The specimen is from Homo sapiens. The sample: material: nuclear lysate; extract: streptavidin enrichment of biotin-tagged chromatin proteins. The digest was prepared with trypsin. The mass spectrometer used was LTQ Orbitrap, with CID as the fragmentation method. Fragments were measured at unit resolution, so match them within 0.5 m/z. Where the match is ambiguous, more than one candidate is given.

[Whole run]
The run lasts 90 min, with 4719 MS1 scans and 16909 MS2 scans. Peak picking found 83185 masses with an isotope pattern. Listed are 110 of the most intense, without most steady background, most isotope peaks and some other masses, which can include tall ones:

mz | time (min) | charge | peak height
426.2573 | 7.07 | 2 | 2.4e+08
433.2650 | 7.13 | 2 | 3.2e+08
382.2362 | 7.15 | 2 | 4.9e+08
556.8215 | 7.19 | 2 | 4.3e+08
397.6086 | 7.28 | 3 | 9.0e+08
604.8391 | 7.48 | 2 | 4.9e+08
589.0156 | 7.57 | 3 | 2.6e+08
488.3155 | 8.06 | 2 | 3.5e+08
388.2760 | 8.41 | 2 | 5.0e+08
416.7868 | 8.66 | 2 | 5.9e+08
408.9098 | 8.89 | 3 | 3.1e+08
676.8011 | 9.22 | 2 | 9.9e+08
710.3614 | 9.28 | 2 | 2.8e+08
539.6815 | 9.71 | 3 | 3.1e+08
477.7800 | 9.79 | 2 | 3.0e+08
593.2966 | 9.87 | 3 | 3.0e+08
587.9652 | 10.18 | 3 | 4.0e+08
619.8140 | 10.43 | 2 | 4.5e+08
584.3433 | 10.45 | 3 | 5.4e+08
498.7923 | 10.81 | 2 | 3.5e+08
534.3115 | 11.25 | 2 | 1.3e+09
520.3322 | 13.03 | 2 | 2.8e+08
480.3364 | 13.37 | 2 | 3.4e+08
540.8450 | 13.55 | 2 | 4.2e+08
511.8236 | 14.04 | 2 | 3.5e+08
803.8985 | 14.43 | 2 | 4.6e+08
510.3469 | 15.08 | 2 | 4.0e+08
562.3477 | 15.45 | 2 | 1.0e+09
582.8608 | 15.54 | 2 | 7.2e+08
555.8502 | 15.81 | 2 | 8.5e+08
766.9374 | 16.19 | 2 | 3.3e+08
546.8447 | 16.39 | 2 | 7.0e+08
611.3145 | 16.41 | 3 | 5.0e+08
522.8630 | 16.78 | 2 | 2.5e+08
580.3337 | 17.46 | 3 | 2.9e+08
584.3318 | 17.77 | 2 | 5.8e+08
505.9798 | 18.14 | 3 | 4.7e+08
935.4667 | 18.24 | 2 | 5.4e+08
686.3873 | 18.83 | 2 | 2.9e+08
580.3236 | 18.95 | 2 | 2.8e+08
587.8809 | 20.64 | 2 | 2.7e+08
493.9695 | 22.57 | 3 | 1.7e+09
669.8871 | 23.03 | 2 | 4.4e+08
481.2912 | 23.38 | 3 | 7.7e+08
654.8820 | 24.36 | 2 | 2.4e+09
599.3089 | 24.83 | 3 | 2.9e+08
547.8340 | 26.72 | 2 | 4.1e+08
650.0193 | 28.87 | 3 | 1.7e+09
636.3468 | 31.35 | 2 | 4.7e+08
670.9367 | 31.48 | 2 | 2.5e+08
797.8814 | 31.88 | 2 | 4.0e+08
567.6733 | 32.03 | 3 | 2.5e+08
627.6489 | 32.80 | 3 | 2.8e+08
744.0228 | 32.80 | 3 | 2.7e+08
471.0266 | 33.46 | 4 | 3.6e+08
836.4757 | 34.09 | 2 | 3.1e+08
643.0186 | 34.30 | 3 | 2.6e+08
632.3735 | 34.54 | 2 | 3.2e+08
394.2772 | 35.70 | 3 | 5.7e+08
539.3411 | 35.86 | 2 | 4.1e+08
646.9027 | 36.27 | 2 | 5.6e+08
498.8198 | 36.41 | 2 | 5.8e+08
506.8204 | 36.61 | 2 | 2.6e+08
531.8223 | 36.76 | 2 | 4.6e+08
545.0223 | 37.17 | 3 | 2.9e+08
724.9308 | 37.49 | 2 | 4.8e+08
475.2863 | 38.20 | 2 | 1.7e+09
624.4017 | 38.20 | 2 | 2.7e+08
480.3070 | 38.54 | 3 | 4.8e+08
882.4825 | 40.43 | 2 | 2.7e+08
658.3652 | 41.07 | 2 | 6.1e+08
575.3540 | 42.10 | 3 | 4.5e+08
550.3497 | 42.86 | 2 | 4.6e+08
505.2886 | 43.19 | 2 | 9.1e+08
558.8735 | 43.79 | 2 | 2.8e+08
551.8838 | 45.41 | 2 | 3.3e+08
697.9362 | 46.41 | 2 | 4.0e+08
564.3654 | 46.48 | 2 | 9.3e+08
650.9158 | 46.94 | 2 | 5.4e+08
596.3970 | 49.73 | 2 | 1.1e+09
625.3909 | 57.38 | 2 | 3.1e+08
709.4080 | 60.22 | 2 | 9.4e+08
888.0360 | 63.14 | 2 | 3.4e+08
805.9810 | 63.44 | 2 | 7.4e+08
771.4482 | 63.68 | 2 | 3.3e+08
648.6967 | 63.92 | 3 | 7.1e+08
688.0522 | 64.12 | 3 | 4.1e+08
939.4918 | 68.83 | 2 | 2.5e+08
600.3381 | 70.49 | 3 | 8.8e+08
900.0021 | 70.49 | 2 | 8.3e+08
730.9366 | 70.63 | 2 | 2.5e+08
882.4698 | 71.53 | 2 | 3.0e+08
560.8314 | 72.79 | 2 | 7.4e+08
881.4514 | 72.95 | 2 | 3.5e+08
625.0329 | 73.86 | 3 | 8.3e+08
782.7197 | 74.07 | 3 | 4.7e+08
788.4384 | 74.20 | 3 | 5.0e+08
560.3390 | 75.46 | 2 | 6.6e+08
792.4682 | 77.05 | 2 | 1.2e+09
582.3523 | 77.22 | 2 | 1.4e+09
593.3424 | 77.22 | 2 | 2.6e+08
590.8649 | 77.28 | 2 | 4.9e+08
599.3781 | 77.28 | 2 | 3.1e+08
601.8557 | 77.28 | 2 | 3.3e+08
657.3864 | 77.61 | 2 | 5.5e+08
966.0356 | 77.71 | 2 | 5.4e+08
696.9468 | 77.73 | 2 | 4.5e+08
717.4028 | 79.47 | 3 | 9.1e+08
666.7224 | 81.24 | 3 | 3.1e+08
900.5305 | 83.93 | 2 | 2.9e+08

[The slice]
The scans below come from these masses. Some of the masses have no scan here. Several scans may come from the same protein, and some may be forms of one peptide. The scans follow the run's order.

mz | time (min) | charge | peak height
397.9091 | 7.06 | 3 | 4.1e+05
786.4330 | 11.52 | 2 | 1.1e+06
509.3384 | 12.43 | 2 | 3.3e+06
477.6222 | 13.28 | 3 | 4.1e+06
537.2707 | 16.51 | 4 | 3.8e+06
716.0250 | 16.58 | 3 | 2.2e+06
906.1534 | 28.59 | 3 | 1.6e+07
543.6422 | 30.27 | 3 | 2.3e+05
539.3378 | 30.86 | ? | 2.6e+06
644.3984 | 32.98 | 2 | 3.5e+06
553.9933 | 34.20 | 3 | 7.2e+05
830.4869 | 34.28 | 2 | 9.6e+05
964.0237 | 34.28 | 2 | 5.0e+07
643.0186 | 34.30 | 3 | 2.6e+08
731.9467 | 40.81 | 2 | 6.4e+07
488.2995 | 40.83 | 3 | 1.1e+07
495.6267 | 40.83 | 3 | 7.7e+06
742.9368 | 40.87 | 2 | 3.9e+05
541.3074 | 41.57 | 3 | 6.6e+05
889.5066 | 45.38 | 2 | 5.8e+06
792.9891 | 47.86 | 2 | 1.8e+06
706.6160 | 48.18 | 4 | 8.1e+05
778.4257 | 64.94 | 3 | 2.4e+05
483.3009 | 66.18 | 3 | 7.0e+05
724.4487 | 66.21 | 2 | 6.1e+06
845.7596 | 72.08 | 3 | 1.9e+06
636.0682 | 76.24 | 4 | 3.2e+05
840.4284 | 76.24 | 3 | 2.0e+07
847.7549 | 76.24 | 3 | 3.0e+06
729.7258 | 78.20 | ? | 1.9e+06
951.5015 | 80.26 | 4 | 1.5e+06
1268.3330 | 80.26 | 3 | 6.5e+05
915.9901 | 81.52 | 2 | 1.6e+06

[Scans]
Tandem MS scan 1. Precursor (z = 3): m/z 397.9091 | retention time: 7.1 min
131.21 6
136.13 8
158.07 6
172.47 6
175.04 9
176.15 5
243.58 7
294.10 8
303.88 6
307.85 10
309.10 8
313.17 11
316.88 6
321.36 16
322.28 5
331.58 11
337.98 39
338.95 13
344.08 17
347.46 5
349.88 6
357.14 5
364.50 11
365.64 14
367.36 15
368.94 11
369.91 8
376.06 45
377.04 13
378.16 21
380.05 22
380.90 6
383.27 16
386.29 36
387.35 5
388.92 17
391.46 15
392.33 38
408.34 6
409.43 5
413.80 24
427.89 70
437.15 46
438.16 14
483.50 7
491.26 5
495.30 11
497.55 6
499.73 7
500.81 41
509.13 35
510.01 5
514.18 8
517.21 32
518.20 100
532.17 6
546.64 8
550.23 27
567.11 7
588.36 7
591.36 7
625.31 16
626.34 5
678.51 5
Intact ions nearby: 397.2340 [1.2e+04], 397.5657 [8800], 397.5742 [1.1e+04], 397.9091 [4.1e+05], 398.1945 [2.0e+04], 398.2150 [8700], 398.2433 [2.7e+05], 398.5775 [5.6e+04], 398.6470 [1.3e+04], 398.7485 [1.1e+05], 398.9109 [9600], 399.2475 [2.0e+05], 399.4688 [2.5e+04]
Peak assignments: 175.04 is y1 +R, 337.98 is y2 +Y, 437.15 is y3 +V, 550.23 is y4 +L, 386.29 is b1 +[+229.1629]-R, 514.18 is b2 +Q, 378.16 is b4 2+ +QL, 427.89 is b5 2+ +V, 509.13 is b6 2+ +Y, 625.31 is b3-NH3, 136.13 is imm(Y), 387.35 is b1 iso1, 438.16 is y3 iso1, 626.34 is b3-NH3 iso1
Shortlist: {"[+229.1629]-RQQLVYR": "99%"}
Protein: tRNA (guanine-N(7)-)-methyltransferase non-catalytic subunit WDR4 (WDR4, P57081)

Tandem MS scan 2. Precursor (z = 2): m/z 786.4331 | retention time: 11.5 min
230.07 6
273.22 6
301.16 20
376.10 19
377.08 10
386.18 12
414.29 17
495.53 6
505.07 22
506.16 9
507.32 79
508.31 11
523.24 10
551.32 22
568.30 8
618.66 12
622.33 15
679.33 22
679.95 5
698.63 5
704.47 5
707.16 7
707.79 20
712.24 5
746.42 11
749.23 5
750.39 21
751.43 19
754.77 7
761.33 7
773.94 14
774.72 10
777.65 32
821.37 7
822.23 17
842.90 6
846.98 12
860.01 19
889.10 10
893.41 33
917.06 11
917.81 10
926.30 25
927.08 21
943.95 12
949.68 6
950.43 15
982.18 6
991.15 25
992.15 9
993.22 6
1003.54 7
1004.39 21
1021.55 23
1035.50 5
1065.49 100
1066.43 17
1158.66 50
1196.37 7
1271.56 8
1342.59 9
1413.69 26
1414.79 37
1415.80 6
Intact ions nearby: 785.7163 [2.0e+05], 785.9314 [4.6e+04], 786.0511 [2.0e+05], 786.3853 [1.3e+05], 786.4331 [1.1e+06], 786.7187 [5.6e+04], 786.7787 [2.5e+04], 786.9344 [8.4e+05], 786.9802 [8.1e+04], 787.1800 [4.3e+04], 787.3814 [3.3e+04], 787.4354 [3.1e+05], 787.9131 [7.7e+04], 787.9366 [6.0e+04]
Peak assignments: 376.10 is y1 +K[+229.1629], 507.32 is y2 +M, 622.33 is y3 +D, 893.41 is y6 +AAE, 1021.55 is y7 +Q, 1158.66 is y8 +H, 1271.56 is y9 +L, 301.16 is b1 +[+229.1629]-A, 414.29 is b2 +L, 551.32 is b3 +H, 679.33 is b4 +Q, 750.39 is b5 +A, 821.37 is b6 +A, 950.43 is b7 +E, 1065.49 is b8 +D, 1003.54 is y7-H2O, 1004.39 is y7-NH3, 273.22 is a1, 386.18 is a2, 523.24 is a3, 777.65 is prec-H2O 2+, 508.31 is y2 iso1, 1066.43 is b8 iso1
Shortlist: {"[+229.1629]-ALHQAAEDMK[+229.1629]": "99%"}
Protein: Fatty acid desaturase 3 (FADS3, Q9Y5Q0)

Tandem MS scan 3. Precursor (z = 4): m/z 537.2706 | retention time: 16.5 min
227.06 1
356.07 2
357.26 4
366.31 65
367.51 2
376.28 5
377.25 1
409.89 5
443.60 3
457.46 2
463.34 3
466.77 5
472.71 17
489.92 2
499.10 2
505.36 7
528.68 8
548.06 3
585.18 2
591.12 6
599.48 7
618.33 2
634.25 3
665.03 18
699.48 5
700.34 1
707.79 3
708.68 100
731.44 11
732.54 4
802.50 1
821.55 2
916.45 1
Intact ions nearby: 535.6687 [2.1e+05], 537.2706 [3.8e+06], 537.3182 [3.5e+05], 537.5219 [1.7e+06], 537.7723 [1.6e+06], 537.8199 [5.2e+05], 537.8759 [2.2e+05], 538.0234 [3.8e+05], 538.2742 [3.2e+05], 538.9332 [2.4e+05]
Peak assignments: 376.28 is y1 +K[+229.1629], 634.25 is y3 +EE, 731.44 is y4 +P, 366.31 is y4 2+, 409.89 is y5 2+ +S, 599.48 is b8 2+, 665.03 is b9 2+ +M, 708.68 is b10 2+ +S, 821.55 is b12 2+ +PE, 699.48 is b10-H2O 2+, 377.25 is y1 iso1, 732.54 is y4 iso1
Shortlist: {"[+229.1629]-RFGEYNSNMSPEEK[+229.1629]": "99%"}
Protein: Nucleolar protein 14 (NOP14, P78316)

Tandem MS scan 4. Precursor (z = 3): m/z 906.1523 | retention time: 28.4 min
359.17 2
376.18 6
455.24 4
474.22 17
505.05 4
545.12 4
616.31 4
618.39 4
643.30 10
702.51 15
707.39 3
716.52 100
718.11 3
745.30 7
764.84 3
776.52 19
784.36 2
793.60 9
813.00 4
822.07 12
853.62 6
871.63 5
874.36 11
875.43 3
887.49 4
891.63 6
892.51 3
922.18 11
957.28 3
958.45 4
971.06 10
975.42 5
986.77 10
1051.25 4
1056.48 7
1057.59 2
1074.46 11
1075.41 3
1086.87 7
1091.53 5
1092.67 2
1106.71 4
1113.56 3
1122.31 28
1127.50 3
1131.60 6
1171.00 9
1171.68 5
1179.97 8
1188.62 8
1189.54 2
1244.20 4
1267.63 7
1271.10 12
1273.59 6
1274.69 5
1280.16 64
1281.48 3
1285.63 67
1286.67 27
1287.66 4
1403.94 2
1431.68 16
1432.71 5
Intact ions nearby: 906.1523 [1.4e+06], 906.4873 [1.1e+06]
Peak assignments: 376.18 is y1 +K[+229.1629], 618.39 is y3 +LE, 776.52 is y5 +GT, 1131.60 is y8 +PEE, 1188.62 is y9 +G, 1285.63 is y10 +P, 643.30 is y10 2+, 822.07 is y11 2+ +K[+229.1629], 871.63 is y12 2+ +V, 922.18 is y13 2+ +T, 986.77 is y14 2+ +E, 1051.25 is y15 2+ +E, 1122.31 is y17 2+ +AA, 474.22 is b2 +[+229.1629]-ED, 545.12 is b3 +A, 616.31 is b4 +A, 745.30 is b5 +E, 874.36 is b6 +E, 975.42 is b7 +T, 1074.46 is b8 +V, 1431.68 is b9 +K[+229.1629], 716.52 is b9 2+, 764.84 is b10 2+ +P, 793.60 is b11 2+ +G, 971.06 is b14 2+ +PEE, 1106.71 is b17 2+ +GTL, 887.49 is y6-H2O, 1267.63 is y10-H2O, 1056.48 is b8-H2O, 707.39 is b9-H2O 2+, 875.43 is b6 iso1, 1057.59 is b8-H2O iso1, 1075.41 is b8 iso1, 1189.54 is y9 iso1, 1286.67 is y10 iso1, 1432.71 is b9 iso1
Shortlist: {"[+229.1629]-EDAAEETVK[+229.1629]PGPEEGTLEK[+229.1629]": "99%"}
Protein: Microtubule-associated protein 1A (MAP1A, P78559)

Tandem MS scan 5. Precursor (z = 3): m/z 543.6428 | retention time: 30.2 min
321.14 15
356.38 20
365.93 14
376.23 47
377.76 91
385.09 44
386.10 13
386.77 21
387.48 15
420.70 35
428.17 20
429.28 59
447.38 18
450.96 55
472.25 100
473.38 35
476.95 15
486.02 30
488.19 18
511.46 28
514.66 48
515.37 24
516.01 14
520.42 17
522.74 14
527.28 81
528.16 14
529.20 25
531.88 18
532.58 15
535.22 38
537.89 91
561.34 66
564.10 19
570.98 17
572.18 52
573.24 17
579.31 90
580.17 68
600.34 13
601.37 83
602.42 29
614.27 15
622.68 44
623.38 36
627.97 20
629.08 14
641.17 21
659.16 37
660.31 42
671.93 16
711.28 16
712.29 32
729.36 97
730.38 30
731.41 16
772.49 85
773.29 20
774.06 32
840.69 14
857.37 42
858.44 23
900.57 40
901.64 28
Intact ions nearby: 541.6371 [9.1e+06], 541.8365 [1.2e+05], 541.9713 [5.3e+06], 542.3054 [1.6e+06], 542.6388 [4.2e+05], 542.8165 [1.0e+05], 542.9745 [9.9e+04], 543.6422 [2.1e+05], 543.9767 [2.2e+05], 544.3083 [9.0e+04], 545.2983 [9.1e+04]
Peak assignments: 385.09 is y3 +PLR, 472.25 is y4 +S, 601.37 is y5 +E, 729.36 is y6 +Q, 857.37 is y7 +Q, 429.28 is y7 2+, 486.02 is y8 2+ +I, 529.20 is y9 2+ +S, 572.18 is b3 +[+229.1629]-QTL, 659.16 is b4 +S, 772.49 is b5 +I, 900.57 is b6 +Q, 450.96 is b6 2+, 514.66 is b7 2+ +Q, 579.31 is b8 2+ +E, 622.68 is b9 2+ +S, 537.89 is prec-H2O 3+, 386.10 is y3 iso1, 473.38 is y4 iso1, 573.24 is b3 iso1, 602.42 is y5 iso1, 730.38 is y6 iso1, 858.44 is y7 iso1, 901.64 is b6 iso1
Shortlist: {"[+229.1629]-QTLSIQQESPLR": "99%"}
Protein: Zinc finger protein 776 (ZNF776, Q68DI1)

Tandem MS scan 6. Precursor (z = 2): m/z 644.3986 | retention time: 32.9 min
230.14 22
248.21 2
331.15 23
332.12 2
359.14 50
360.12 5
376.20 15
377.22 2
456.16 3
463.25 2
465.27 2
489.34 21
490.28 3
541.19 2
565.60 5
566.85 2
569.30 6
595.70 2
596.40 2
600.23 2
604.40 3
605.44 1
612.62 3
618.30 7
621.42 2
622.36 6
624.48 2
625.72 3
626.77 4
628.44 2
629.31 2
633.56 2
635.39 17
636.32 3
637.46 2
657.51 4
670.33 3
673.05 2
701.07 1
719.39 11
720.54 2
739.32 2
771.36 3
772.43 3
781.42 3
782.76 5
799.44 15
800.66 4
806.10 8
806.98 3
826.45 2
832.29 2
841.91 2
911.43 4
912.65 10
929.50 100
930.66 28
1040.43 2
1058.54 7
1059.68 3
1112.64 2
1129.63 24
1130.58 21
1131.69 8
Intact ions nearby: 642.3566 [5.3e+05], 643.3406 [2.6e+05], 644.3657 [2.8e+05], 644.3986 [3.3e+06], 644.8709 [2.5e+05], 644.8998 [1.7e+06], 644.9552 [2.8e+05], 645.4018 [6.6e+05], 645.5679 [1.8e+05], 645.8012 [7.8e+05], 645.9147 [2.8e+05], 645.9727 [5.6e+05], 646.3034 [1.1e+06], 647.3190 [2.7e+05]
Peak assignments: 376.20 is y1 +K[+229.1629], 489.34 is y2 +L, 618.30 is y3 +E, 719.39 is y4 +T, 929.50 is y6 +PL, 465.27 is y6 2+, 359.14 is b1 +[+229.1629]-E, 456.16 is b2 +P, 569.30 is b3 +L, 670.33 is b4 +T, 799.44 is b5 +E, 911.43 is y6-H2O, 781.42 is b5-H2O, 331.15 is a1, 771.36 is a5, 912.65 is b6 or y6-NH3, 635.39 is prec-H2O 2+, 360.12 is b1 iso1, 377.22 is y1 iso1, 490.28 is y2 iso1, 720.54 is y4 iso1, 930.66 is y6 iso1
Shortlist: {"[+229.1629]-EPLTELK[+229.1629]": "99%"}
Protein: Microtubule-actin cross-linking factor 1, isoforms 1/2/3/4/5 (MACF1, Q9UPN3)

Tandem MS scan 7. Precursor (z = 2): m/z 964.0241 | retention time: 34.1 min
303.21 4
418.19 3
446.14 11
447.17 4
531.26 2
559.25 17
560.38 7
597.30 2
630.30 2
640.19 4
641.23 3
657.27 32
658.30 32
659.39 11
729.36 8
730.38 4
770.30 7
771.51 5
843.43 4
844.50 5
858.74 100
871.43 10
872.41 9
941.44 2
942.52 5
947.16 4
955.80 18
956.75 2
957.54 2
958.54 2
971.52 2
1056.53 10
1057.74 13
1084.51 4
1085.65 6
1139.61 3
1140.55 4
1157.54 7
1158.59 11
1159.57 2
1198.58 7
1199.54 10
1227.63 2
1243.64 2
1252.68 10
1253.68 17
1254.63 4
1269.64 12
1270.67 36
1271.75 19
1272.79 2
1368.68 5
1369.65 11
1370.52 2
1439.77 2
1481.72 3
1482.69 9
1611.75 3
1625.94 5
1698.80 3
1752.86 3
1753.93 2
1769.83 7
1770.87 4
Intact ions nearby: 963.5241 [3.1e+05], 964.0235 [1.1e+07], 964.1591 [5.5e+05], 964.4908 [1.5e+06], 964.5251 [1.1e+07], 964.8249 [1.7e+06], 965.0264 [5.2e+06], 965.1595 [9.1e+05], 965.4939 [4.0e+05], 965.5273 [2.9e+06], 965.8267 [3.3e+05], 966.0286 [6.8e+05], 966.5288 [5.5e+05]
Peak assignments: 303.21 is y2 +QR, 657.27 is y6, 770.30 is y7 +L, 871.43 is y8 +T, 1084.51 is y10 +NV, 1198.58 is y11 +N, 1269.64 is y12 +A, 1368.68 is y13 +V, 1481.72 is y14 +L, 446.14 is b2 +[+229.1629]-SE, 559.25 is b3 +L, 729.36 is b5 +VA, 843.43 is b6 +N, 1056.53 is b8 +NV, 1157.54 is b9 +T, 1270.67 is b10 +L, 1752.86 is b15, 1139.61 is b9-H2O, 1140.55 is b9-NH3, 1252.68 is b10-H2O, 1253.68 is b10-NH3, 418.19 is a2, 531.26 is a3, 630.30 is a4, 955.80 is prec-NH3 2+, 447.17 is b2 iso1, 560.38 is b3 iso1, 730.38 is b5 iso1, 1254.63 is b10-NH3 iso1, 1271.75 is b10 iso1, 1753.93 is b15 iso1
Shortlist: {"[+229.1629]-SELVANNVTLPAGEQR": "99%"}
Protein: Lamina-associated polypeptide 2, isoform alpha (TMPO, P42166)

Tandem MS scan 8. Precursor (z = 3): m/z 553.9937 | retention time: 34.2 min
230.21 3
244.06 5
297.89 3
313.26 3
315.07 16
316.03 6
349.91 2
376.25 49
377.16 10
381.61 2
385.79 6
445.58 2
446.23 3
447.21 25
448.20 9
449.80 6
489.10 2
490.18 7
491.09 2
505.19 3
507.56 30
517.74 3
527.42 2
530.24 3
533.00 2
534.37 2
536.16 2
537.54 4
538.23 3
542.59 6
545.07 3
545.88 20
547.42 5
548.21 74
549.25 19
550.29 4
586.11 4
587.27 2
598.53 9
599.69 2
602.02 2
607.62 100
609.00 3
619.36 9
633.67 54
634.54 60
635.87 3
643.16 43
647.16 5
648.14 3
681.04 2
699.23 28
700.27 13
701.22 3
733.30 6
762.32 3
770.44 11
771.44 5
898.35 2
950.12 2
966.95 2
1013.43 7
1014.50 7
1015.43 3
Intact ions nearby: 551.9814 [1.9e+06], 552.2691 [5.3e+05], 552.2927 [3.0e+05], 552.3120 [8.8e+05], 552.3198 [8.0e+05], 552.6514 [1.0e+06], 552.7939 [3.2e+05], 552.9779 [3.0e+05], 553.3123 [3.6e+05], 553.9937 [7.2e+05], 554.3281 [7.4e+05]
Peak assignments: 376.25 is y1 +K[+229.1629], 447.21 is y2 +A, 762.32 is y5 +DVT, 586.11 is b3 +[+229.1629]-DQL, 699.23 is b4 +I, 770.44 is b5 +A, 385.79 is b5 2+, 898.35 is b6 +Q, 449.80 is b6 2+, 1013.43 is b7 +D, 507.56 is b7 2+, 607.62 is b9 2+ +VT, 643.16 is b10 2+ +A, 530.24 is y3-H2O, 598.53 is b9-H2O 2+, 633.67 is b10-H2O 2+, 377.16 is y1 iso1, 448.20 is y2 iso1, 700.27 is b4 iso1, 771.44 is b5 iso1
Shortlist: {"[+229.1629]-DQLIAQDVTAK[+229.1629]": "99%"}
Protein: Coiled-coil domain-containing protein 186 (CCDC186, Q7Z3E2)

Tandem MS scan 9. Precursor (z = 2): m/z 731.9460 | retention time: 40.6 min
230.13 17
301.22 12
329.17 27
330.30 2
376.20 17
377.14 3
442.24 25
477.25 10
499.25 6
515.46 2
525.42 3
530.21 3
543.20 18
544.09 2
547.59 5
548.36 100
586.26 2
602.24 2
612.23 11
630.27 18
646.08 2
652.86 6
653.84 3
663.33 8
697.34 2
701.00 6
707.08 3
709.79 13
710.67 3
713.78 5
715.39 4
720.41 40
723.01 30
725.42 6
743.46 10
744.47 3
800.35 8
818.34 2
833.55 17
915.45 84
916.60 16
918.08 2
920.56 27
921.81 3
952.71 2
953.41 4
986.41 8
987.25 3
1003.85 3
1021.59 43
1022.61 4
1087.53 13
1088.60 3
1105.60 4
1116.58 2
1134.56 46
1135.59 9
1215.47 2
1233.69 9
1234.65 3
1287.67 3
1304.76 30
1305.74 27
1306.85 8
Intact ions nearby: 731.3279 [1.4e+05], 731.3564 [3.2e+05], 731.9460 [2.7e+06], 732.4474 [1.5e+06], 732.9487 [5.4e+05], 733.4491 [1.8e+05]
Peak assignments: 376.20 is y1 +K[+229.1629], 477.25 is y2 +T, 548.36 is y3 +A, 663.33 is y4 +D, 720.41 is y5 +G, 833.55 is y6 +L, 920.56 is y7 +S, 1021.59 is y8 +T, 1134.56 is y9 +L, 329.17 is b1 +[+229.1629]-V, 442.24 is b2 +L, 543.20 is b3 +T, 630.27 is b4 +S, 743.46 is b5 +L, 800.35 is b6 +G, 915.45 is b7 +D, 986.41 is b8 +A, 1087.53 is b9 +T, 530.21 is y3-H2O, 1116.58 is y9-H2O, 525.42 is b3-H2O, 612.23 is b4-H2O, 725.42 is b5-H2O, 301.22 is a1, 715.39 is a5, 723.01 is prec-H2O 2+, 377.14 is y1 iso1, 544.09 is b3 iso1, 744.47 is b5 iso1, 916.60 is b7 iso1, 987.25 is b8 iso1, 1022.61 is y8 iso1, 1088.60 is b9 iso1, 1135.59 is y9 iso1
Shortlist: {"[+229.1629]-VLTSLGDATK[+229.1629]": "99%"}
Protein: Hemoglobin subunit gamma-1 (HBG1, P69891) (or a close relative)

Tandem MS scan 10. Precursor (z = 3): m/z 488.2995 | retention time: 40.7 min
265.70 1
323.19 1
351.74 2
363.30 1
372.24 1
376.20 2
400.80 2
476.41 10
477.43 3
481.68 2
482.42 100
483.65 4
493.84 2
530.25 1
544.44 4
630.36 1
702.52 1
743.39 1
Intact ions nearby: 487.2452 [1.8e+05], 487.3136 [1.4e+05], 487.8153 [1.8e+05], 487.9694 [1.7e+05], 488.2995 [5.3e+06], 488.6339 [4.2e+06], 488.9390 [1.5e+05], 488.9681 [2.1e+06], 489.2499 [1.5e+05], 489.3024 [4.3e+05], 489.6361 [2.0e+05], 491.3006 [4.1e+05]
Peak assignments: 376.20 is y1 +K[+229.1629], 743.39 is b5, 544.44 is b9 2+, 351.74 is y5-H2O 2+, 482.42 is prec-H2O 3+
Shortlist: {"[+229.1629]-VLTSLGDATK[+229.1629]": "90%"}
Protein: Hemoglobin subunit gamma-1 (HBG1, P69891) (or a close relative)

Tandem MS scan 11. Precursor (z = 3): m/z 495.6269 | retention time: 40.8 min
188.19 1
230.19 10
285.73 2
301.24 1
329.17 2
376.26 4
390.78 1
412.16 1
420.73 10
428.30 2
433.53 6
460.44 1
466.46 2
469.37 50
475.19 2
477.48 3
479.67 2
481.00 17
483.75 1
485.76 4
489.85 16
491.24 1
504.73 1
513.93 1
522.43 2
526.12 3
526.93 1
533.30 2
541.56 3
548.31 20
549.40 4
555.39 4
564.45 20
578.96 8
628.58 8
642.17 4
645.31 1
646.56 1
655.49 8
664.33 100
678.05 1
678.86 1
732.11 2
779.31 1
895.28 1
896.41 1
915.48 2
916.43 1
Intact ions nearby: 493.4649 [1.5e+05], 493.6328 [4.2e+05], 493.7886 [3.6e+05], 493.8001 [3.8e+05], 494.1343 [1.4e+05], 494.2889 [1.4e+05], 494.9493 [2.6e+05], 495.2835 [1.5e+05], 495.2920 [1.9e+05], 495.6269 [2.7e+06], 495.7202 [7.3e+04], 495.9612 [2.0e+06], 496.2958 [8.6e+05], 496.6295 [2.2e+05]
Against scan 9, the neutral mass is about 21.98 Da heavier. Recurring here: that scan's y1, y2 and y3.
Peak assignments: 376.26 is y1 +K[+229.1629], 477.48 is y2 +T, 548.31 is y3 +A, 578.96 is y9 2+, 469.37 is b7 2+, 555.39 is b9 2+ +AT, 489.85 is prec-H2O 3+, 549.40 is y3 iso1
Shortlist: {"[+229.1629]-VLTSLGDATK[+229.1629], carrying a sodium ion in place of a proton (+21.982 Da) at an undetermined site": "90%"}
Protein: Hemoglobin subunit gamma-1 (HBG1, P69891) (or a close relative)

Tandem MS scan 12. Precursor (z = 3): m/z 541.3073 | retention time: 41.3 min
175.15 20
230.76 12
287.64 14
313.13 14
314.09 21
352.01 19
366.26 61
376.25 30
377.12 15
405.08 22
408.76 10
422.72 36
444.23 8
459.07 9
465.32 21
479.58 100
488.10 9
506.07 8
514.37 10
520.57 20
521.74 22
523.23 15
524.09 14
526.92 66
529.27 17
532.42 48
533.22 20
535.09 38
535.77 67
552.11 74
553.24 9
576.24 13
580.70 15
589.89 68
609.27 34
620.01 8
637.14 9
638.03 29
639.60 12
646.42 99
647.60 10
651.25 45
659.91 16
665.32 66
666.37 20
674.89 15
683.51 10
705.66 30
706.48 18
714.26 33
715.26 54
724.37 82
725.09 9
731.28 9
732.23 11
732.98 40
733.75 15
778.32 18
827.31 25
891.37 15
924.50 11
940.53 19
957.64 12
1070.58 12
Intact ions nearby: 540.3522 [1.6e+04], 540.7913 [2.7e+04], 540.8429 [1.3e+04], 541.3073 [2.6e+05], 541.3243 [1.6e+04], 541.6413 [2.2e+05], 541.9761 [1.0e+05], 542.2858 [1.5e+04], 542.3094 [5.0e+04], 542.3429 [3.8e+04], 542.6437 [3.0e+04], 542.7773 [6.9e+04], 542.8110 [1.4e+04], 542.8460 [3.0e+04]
Peak assignments: 175.15 is y1 +R, 405.08 is y3 +TE, 552.11 is y4 +F, 665.32 is y5 +L, 778.32 is y6 +L, 891.37 is y7 +L, 731.28 is b4, 366.26 is b4 2+, 422.72 is b5 2+ +L, 957.64 is b6 +L, 479.58 is b6 2+, 1070.58 is b7 +L, 535.77 is b7 2+, 609.27 is b8 2+ +F, 659.91 is b9 2+ +T, 724.37 is b10 2+ +E, 526.92 is b7-H2O 2+, 553.24 is y4 iso1, 666.37 is y5 iso1
Shortlist: {"[+229.1629]-RESELLLFTER": "99%"}
Protein: Coiled-coil domain-containing protein 186 (CCDC186, Q7Z3E2)

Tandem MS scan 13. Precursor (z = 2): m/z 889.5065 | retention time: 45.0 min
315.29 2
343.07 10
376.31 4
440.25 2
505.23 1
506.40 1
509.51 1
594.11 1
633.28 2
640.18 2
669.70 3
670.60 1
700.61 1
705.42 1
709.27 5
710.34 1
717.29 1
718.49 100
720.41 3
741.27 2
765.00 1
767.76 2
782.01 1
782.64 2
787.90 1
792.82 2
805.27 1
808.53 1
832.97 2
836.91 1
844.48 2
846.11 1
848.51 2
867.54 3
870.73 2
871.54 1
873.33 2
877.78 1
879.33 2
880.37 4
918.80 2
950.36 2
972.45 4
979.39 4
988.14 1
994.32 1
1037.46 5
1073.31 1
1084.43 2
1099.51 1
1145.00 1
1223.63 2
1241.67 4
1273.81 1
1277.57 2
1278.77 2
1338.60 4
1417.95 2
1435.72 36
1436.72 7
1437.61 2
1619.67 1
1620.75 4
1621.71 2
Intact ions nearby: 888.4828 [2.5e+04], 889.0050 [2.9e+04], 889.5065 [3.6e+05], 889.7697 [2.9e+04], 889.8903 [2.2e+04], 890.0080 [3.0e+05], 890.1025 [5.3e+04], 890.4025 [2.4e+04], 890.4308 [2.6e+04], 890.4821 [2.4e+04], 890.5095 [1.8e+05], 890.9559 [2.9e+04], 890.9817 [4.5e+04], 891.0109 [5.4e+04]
Peak assignments: 376.31 is y1 +K[+229.1629], 950.36 is y7, 1037.46 is y8 +S, 1241.67 is y10 +GF, 1338.60 is y11 +P, 669.70 is y11 2+, 1435.72 is y12 +P, 718.49 is y12 2+, 343.07 is b1 +[+229.1629]-L, 440.25 is b2 +P, 741.27 is b5 +PGF, 1223.63 is y10-H2O, 709.27 is y12-H2O 2+, 315.29 is a1, 880.37 is prec-H2O 2+, 1436.72 is y12 iso1
Shortlist: {"[+229.1629]-LPPGFSASSTVEK[+229.1629]": "99%"}
Protein: Nuclear pore complex protein Nup155 (NUP155, O75694)

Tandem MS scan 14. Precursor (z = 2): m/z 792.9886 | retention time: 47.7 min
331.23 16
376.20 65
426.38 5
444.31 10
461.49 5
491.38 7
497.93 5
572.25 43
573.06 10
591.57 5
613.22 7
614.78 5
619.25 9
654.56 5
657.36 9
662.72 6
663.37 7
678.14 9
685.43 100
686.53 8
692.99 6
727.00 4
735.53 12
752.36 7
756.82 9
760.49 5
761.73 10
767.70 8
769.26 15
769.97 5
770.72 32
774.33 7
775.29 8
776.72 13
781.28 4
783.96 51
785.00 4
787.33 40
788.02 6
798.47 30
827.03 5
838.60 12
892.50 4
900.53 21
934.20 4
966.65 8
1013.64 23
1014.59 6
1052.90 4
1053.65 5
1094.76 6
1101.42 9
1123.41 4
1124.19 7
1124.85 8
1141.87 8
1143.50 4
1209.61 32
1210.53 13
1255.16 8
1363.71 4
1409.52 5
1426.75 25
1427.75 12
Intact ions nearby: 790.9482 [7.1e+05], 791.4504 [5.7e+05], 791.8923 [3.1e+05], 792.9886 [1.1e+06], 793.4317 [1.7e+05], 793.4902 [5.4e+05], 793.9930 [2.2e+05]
Peak assignments: 376.20 is y1 +K[+229.1629], 491.38 is y2 +D, 619.25 is y3 +Q, 787.33 is y5 +PA, 900.53 is y6 +L, 1013.64 is y7 +L, 331.23 is b1 +[+229.1629]-T, 444.31 is b2 +I, 572.25 is b3 +Q, 685.43 is b4 +L, 798.47 is b5 +L, 966.65 is b7 +PA, 1094.76 is b8 +Q, 1209.61 is b9 +D, 426.38 is b2-H2O, 657.36 is a4, 783.96 is prec-H2O 2+, 573.06 is b3 iso1, 686.53 is b4 iso1, 1014.59 is y7 iso1, 1210.53 is b9 iso1
Shortlist: {"[+229.1629]-TIQLLPAQDK[+229.1629]": "99%"}
Protein: Microtubule-associated protein 1A (MAP1A, P78559)

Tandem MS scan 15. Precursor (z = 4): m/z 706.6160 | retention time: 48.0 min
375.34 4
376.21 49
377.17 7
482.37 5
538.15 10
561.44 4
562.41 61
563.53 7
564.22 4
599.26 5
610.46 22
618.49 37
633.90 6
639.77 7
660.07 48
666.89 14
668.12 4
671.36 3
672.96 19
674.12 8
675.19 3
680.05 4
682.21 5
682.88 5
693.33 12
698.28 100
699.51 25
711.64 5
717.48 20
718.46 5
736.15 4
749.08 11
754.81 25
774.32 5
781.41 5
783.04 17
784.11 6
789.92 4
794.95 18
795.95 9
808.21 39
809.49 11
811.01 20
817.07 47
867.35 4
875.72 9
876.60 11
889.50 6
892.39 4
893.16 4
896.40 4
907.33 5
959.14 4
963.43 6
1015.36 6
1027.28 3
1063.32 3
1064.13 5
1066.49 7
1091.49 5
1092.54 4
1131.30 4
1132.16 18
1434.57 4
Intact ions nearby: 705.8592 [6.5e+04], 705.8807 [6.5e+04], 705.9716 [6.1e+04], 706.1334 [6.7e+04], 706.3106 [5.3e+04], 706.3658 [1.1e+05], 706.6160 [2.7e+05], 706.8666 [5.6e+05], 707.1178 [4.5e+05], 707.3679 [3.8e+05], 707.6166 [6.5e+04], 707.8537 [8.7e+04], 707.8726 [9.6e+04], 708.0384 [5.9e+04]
Peak assignments: 376.21 is y1 +K[+229.1629], 562.41 is y2 +W, 693.33 is y3 +M, 808.21 is y4 +D, 907.33 is y5 +V, 794.95 is y11 2+, 599.26 is b4, 698.28 is b5 +V, 892.39 is b7 +PP, 618.49 is b10 2+ +QNT, 666.89 is b11 2+ +P, 959.14 is b16 2+, 889.50 is y5-H2O, 377.17 is y1 iso1, 563.53 is y2 iso1
Shortlist: {"[+229.1629]-NAPSVPPQNTPQEAQQVDMWK[+229.1629]": "99%"}
Protein: Cleavage stimulation factor subunit 3 (CSTF3, Q12996)

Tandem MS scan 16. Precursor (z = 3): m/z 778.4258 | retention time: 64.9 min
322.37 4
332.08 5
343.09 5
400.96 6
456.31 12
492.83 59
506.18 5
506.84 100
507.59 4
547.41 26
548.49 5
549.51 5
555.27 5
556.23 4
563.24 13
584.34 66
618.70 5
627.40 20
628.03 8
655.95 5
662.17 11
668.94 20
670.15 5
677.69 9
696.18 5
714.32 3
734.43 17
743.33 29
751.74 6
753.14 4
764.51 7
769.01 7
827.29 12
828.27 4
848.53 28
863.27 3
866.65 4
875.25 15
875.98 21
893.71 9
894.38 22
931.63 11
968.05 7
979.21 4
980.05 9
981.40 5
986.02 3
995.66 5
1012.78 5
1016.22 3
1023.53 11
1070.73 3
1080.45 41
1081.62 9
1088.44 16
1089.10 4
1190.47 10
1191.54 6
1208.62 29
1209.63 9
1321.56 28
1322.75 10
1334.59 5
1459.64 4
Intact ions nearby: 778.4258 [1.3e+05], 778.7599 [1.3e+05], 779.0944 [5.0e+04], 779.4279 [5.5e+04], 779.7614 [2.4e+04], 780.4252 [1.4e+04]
Peak assignments: 547.41 is y4, 662.17 is y5 +D, 848.53 is y7 +SV, 1080.45 is y9 +TM, 1208.62 is y10 +Q, 1321.56 is y11 +I, 343.09 is b1 +[+229.1629]-I, 456.31 is b2 +I, 584.34 is b3 +Q, 506.84 is b7 2+, 563.24 is b8 2+ +I, 627.40 is b9 2+ +Q, 677.69 is b10 2+ +T, 894.38 is b14 2+, 1023.53 is b16 2+ +MQ, 1190.47 is y10-H2O, 668.94 is b10-H2O 2+, 734.43 is b11-H2O 2+, 743.33 is b11 2+ or y6-H2O, 827.29 is y14 2+ or b13-H2O 2+, 875.25 is y15 2+ or b6, 548.49 is y4 iso1, 1081.62 is y9 iso1, 1209.63 is y10 iso1, 1322.75 is y11 iso1
Shortlist: {"[+229.1629]-IIQPPPHIQTMSVDMQLR": "99%"}
Protein: YLP motif-containing protein 1 (YLPM1, P49750)

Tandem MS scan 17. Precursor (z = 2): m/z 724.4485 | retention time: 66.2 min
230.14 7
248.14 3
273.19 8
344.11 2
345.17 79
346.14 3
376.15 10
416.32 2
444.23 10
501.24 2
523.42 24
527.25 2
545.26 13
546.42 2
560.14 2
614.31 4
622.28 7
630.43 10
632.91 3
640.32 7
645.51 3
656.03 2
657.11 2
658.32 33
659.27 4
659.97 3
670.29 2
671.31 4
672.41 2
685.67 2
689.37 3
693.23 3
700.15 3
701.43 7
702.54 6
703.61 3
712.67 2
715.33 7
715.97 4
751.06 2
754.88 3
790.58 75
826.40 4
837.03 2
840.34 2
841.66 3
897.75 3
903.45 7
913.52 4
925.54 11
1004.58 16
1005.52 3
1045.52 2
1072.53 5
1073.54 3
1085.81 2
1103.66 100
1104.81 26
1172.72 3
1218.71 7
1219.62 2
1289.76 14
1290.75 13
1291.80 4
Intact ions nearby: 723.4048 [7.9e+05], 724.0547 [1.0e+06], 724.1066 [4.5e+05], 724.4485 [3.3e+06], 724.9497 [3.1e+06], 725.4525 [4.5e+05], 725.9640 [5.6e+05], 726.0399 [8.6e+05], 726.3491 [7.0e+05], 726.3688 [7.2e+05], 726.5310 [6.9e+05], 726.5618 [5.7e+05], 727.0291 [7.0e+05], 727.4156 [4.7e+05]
Peak assignments: 376.15 is y1 +K[+229.1629], 523.42 is y2 +F, 622.28 is y3 +V, 790.58 is y5 +PA, 903.45 is y6 +L, 1004.58 is y7 +T, 1103.66 is y8 +V, 345.17 is b1 +[+229.1629]-N[+0.9840], 444.23 is b2 +V, 545.26 is b3 +T, 658.32 is b4 +L, 826.40 is b6 +PA, 925.54 is b7 +V, 1072.53 is b8 +F, 527.25 is b3-H2O, 640.32 is b4-H2O, 416.32 is a2, 630.43 is a4, 546.42 is b3 iso1, 659.27 is b4 iso1, 1005.52 is y7 iso1, 1073.54 is b8 iso1, 1104.81 is y8 iso1
Shortlist: {"[+229.1629]-N[+0.9840]VTLPAVFK[+229.1629]": "98%"}
Protein: Large ribosomal subunit protein uL4 (RPL4, P36578)

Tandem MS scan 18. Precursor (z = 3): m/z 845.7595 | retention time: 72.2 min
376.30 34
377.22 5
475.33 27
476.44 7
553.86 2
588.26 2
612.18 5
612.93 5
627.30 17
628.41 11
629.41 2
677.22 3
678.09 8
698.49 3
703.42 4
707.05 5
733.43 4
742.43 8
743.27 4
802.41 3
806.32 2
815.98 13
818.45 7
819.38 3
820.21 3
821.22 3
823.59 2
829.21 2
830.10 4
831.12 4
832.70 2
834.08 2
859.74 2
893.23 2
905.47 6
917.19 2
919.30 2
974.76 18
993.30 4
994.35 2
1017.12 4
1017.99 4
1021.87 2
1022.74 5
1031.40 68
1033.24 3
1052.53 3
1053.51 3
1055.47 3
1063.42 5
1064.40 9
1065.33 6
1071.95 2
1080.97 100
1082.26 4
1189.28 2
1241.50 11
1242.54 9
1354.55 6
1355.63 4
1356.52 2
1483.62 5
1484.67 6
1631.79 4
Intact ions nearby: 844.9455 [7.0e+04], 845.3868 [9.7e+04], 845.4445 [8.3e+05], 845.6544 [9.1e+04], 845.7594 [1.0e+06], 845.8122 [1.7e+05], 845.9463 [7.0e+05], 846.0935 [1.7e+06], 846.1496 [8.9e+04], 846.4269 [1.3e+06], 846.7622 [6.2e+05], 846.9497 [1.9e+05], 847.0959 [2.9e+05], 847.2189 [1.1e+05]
Peak assignments: 376.30 is y1 +K[+229.1629], 475.33 is y2 +V, 703.42 is y4 +DI, 818.45 is y5 +D, 905.47 is y6 +S, 1052.53 is y7 +F, 677.22 is b4, 1055.47 is b7 +NYT, 1241.50 is b9 +SV, 1354.55 is b10 +L, 1483.62 is b11 +E, 742.43 is b11 2+, 815.98 is b12 2+ +F, 974.76 is b15 2+ +SDD, 1031.40 is b16 2+ +I, 1080.97 is b17 2+ +V, 476.44 is y2 iso1, 819.38 is y5 iso1, 1053.51 is y7 iso1, 1242.54 is b9 iso1, 1355.63 is b10 iso1
Shortlist: {"[+229.1629]-M[+15.9949]DQGNYTSVLEFSDDIVK[+229.1629]": "99%"}
Protein: Histone-lysine N-methyltransferase 2A (KMT2A, Q03164)

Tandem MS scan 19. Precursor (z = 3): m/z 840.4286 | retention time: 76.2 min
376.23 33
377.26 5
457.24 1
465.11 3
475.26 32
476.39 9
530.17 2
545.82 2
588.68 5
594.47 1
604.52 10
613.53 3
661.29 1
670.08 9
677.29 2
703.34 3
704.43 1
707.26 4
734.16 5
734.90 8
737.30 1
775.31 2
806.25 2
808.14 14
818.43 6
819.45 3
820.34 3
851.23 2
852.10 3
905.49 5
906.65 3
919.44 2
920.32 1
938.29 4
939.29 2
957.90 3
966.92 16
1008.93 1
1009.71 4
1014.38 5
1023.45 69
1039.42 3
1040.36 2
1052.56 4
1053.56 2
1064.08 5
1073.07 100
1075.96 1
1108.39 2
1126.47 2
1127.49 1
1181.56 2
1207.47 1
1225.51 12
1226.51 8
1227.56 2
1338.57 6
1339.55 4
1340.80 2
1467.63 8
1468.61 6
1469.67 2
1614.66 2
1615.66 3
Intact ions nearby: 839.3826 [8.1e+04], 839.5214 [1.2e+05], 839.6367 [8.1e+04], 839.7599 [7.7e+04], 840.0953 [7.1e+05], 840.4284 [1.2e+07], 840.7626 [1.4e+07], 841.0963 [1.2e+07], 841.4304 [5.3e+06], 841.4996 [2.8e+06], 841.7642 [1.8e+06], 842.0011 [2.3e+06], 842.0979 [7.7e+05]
Relative to scan 18, this peptide measures about 15.99 Da lighter. Recurring here: scan 18's y1, y2, y4, y5, y6 and y7. Shifted by that mass: scan 18's b4 to 661.29, b7 to 1039.42, b9 to 1225.51, b10 to 1338.57, b11 to 1467.63.
Peak assignments: 376.23 is y1 +K[+229.1629], 475.26 is y2 +V, 703.34 is y4 +DI, 818.43 is y5 +D, 905.49 is y6 +S, 1052.56 is y7 +F, 1181.56 is y8 +E, 661.29 is b4, 775.31 is b5 +N, 938.29 is b6 +Y, 1039.42 is b7 +T, 1126.47 is b8 +S, 1225.51 is b9 +V, 1338.57 is b10 +L, 670.08 is b10 2+, 1467.63 is b11 +E, 1614.66 is b12 +F, 808.14 is b12 2+, 966.92 is b15 2+ +SDD, 1023.45 is b16 2+ +I, 604.52 is b9-H2O 2+, 377.26 is y1 iso1, 476.39 is y2 iso1, 704.43 is y4 iso1, 819.45 is y5 iso1, 906.65 is y6 iso1, 939.29 is b6 iso1, 1040.36 is b7 iso1, 1053.56 is y7 iso1, 1127.49 is b8 iso1, 1226.51 is b9 iso1, 1339.55 is b10 iso1, 1468.61 is b11 iso1, 1615.66 is b12 iso1
Shortlist: {"[+229.1629]-MDQGNYTSVLEFSDDIVK[+229.1629]": "99%"}
Protein: Histone-lysine N-methyltransferase 2A (KMT2A, Q03164)

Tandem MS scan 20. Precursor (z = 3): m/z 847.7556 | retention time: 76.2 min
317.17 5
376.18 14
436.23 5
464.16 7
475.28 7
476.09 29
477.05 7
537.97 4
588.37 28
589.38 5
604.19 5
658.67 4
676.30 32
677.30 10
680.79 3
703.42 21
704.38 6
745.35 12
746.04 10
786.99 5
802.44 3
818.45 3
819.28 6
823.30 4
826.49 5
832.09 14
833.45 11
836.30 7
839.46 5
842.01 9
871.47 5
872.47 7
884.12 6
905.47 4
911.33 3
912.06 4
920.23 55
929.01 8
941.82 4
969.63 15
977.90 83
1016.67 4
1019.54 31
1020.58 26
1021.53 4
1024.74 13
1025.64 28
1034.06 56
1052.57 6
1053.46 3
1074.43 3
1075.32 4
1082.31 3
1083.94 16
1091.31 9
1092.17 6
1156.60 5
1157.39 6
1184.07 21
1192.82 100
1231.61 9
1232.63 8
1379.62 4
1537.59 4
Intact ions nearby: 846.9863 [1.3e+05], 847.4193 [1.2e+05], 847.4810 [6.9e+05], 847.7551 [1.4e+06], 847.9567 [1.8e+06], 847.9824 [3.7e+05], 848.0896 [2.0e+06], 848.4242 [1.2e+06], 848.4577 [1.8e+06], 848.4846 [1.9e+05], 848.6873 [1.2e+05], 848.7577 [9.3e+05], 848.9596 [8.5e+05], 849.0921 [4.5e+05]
Relative to scan 19, this peptide measures about 21.98 Da heavier. Shared peaks include scan 19's y1, y2, y4, y5, y6 and y7. Moved by the same mass, divided by the ion's charge: scan 19's b15 2+ to 977.90, b16 2+ to 1034.06.
Peak assignments: 376.18 is y1 +K[+229.1629], 475.28 is y2 +V, 588.37 is y3 +I, 703.42 is y4 +D, 818.45 is y5 +D, 905.47 is y6 +S, 1052.57 is y7 +F, 802.44 is y12 2+, 884.12 is y13 2+ +Y, 969.63 is y15 2+ +GN, 1091.31 is y17 2+ +DQ, 476.09 is b2 +[+229.1629]-MD, 604.19 is b3 +Q, 745.35 is b11 2+, 920.23 is b14 2+ +FSD, 977.90 is b15 2+ +D, 1034.06 is b16 2+ +I, 1083.94 is b17 2+ +V, 1074.43 is b17-H2O 2+, 1024.74 is y16-H2O 2+ or b16-H2O 2+, 842.01 is prec-H2O 3+, 477.05 is b2 iso1, 589.38 is y3 iso1, 704.38 is y4 iso1, 1053.46 is y7 iso1
Shortlist: {"[+229.1629]-MDQGNYTSVLEFSDDIVK[+229.1629] plus a sodium ion in place of a proton (+21.982 Da), site not determined": "90%"}
Protein: Histone-lysine N-methyltransferase 2A (KMT2A, Q03164)

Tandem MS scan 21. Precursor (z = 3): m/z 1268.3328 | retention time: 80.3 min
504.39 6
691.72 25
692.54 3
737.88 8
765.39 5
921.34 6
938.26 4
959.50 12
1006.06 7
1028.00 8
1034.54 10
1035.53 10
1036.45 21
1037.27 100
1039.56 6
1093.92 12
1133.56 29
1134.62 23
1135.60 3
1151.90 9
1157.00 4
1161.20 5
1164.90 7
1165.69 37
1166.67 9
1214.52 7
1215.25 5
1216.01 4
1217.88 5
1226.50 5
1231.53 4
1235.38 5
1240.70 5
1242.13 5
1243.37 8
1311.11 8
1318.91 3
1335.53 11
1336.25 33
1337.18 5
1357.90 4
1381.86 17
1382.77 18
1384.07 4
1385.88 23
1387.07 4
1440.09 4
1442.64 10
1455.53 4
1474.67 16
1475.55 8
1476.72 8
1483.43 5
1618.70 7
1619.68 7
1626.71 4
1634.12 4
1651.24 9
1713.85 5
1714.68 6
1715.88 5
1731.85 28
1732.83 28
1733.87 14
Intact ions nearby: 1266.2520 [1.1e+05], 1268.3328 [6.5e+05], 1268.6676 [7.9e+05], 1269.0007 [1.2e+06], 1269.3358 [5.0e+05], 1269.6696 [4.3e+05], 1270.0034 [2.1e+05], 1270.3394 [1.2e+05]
Peak assignments: 504.39 is y2 +QK[+229.1629], 959.50 is y6, 1381.86 is y10, 1036.45 is y17 2+, 1214.52 is y21 2+, 1243.37 is y22 2+ +G, 1335.53 is y24 2+ +QG, 921.34 is b6, 1034.54 is b7 +L, 1133.56 is b8 +V, 1474.67 is b12, 1618.70 is b14 +GS, 1731.85 is b15 +L, 1037.27 is b19 2+, 1713.85 is b15-H2O, 1134.62 is b8 iso1, 1382.77 is y10 iso1, 1475.55 is b12 iso1, 1619.68 is b14 iso1, 1732.83 is b15 iso1
Shortlist: {"[+229.1629]-DYVNSLLVQGGVGSLPGTSNSM[+15.9949]PPLDVENIQK[+229.1629]": "90%"}
Protein: Lamina-associated polypeptide 2, isoform alpha (TMPO, P42166)

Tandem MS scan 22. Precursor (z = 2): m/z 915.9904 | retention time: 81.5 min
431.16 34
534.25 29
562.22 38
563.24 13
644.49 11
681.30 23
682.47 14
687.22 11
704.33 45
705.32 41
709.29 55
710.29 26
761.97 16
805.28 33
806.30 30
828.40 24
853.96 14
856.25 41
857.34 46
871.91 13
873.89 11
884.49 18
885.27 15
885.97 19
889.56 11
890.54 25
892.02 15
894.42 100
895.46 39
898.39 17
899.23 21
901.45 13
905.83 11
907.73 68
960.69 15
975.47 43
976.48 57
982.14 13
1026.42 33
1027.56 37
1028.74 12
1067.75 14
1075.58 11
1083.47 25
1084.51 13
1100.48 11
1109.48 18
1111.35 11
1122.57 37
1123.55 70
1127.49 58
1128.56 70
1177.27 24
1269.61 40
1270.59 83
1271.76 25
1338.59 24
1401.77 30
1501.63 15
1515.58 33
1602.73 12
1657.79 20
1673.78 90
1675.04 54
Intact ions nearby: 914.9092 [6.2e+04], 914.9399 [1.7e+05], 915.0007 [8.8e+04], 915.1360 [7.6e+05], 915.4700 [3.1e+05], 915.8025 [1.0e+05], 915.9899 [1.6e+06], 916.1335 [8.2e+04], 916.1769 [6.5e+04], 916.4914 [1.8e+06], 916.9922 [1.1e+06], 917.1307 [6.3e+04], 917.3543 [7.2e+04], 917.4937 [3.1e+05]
Peak assignments: 704.33 is y6, 805.28 is y7 +T, 975.47 is y9 +GL, 1122.57 is y10 +F, 1269.61 is y11 +F, 431.16 is b2 +[+229.1629]-SN, 562.22 is b3 +M, 709.29 is b4 +F, 856.25 is b5 +F, 1026.42 is b7 +GL, 1127.49 is b8 +T, 687.22 is y6-NH3, 901.45 is y8-NH3, 1109.48 is b8-H2O, 534.25 is a3, 681.30 is a4, 828.40 is a5, 907.73 is prec-NH3 2+, 563.24 is b3 iso1, 710.29 is b4 iso1
Shortlist: {"[+229.1629]-SNMFFGLTPLYGVR": "90%"}
Protein: Histone-lysine N-methyltransferase 2A (KMT2A, Q03164)

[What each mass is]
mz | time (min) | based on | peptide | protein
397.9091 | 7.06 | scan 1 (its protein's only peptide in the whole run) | [+229.1629]-RQQLVYR | WDR4 (rests on one peptide)
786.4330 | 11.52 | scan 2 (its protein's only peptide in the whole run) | [+229.1629]-ALHQAAEDMK[+229.1629] | FADS3 (rests on one peptide)
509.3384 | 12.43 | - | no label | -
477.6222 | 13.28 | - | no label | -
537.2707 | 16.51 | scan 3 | [+229.1629]-RFGEYNSNMSPEEK[+229.1629] | NOP14
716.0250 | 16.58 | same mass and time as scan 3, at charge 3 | [+229.1629]-RFGEYNSNMSPEEK[+229.1629] | NOP14
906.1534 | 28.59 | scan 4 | [+229.1629]-EDAAEETVK[+229.1629]PGPEEGTLEK[+229.1629] | MAP1A
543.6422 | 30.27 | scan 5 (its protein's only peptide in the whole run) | [+229.1629]-QTLSIQQESPLR | ZNF776 (rests on one peptide)
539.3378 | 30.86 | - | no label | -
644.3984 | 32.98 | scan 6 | [+229.1629]-EPLTELK[+229.1629] | MACF1
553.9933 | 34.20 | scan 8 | [+229.1629]-DQLIAQDVTAK[+229.1629] | CCDC186
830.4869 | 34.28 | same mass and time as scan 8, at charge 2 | [+229.1629]-DQLIAQDVTAK[+229.1629] | CCDC186
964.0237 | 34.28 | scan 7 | [+229.1629]-SELVANNVTLPAGEQR | TMPO
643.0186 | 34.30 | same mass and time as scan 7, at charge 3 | [+229.1629]-SELVANNVTLPAGEQR | TMPO
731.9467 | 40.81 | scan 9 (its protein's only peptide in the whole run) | [+229.1629]-VLTSLGDATK[+229.1629] | HBG1 (or a close relative) (rests on one peptide)
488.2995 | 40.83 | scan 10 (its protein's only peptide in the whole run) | [+229.1629]-VLTSLGDATK[+229.1629] | HBG1 (or a close relative) (rests on one peptide)
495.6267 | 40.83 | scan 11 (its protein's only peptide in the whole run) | [+229.1629]-VLTSLGDATK[+229.1629] + a sodium ion in place of a proton (+21.982 Da) (site open) | HBG1 (or a close relative) (rests on one peptide)
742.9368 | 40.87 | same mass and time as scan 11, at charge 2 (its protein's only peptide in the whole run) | [+229.1629]-VLTSLGDATK[+229.1629] with a sodium ion in place of a proton (+21.982 Da); the site is not settled | HBG1 (or a close relative) (rests on one peptide)
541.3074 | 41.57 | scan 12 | [+229.1629]-RESELLLFTER | CCDC186
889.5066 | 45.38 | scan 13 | [+229.1629]-LPPGFSASSTVEK[+229.1629] | NUP155
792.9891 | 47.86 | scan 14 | [+229.1629]-TIQLLPAQDK[+229.1629] | MAP1A
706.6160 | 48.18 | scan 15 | [+229.1629]-NAPSVPPQNTPQEAQQVDMWK[+229.1629] | CSTF3
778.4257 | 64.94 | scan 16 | [+229.1629]-IIQPPPHIQTMSVDMQLR | YLPM1
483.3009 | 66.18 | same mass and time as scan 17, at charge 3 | [+229.1629]-N[+0.9840]VTLPAVFK[+229.1629] | RPL4
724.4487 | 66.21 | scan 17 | [+229.1629]-N[+0.9840]VTLPAVFK[+229.1629] | RPL4
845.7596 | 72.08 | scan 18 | [+229.1629]-M[+15.9949]DQGNYTSVLEFSDDIVK[+229.1629] | KMT2A
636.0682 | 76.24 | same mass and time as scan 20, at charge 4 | [+229.1629]-MDQGNYTSVLEFSDDIVK[+229.1629] and a sodium ion in place of a proton (+21.982 Da), position not fixed by the fragments | KMT2A
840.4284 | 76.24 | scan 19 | [+229.1629]-MDQGNYTSVLEFSDDIVK[+229.1629] | KMT2A
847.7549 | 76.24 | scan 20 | [+229.1629]-MDQGNYTSVLEFSDDIVK[+229.1629] and a sodium ion in place of a proton (+21.982 Da), position not fixed by the fragments | KMT2A
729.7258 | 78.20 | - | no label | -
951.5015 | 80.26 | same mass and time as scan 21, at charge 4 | [+229.1629]-DYVNSLLVQGGVGSLPGTSNSM[+15.9949]PPLDVENIQK[+229.1629] | TMPO
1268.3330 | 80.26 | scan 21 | [+229.1629]-DYVNSLLVQGGVGSLPGTSNSM[+15.9949]PPLDVENIQK[+229.1629] | TMPO
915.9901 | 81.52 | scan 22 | [+229.1629]-SNMFFGLTPLYGVR | KMT2A

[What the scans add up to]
- Scans 4 and 14: 2 peptides of Microtubule-associated protein 1A (MAP1A, P78559). These scans cover residues 1042-1060 and 1087-1096 of its 2803 residues.
- Scans 7 and 21: 2 peptides of Lamina-associated polypeptide 2, isoform alpha (TMPO, P42166). These scans cover residues 18-33 and 379-410 of its 694 residues.
- Scans 8 and 12: 2 peptides of Coiled-coil domain-containing protein 186 (CCDC186, Q7Z3E2). These scans cover residues 270-280 and 584-594 of its 898 residues.
- Scans 18, 19, 20 and 22: 2 peptides of Histone-lysine N-methyltransferase 2A (KMT2A, Q03164). These scans cover residues 1715-1732 and 2625-2638 of its 3969 residues.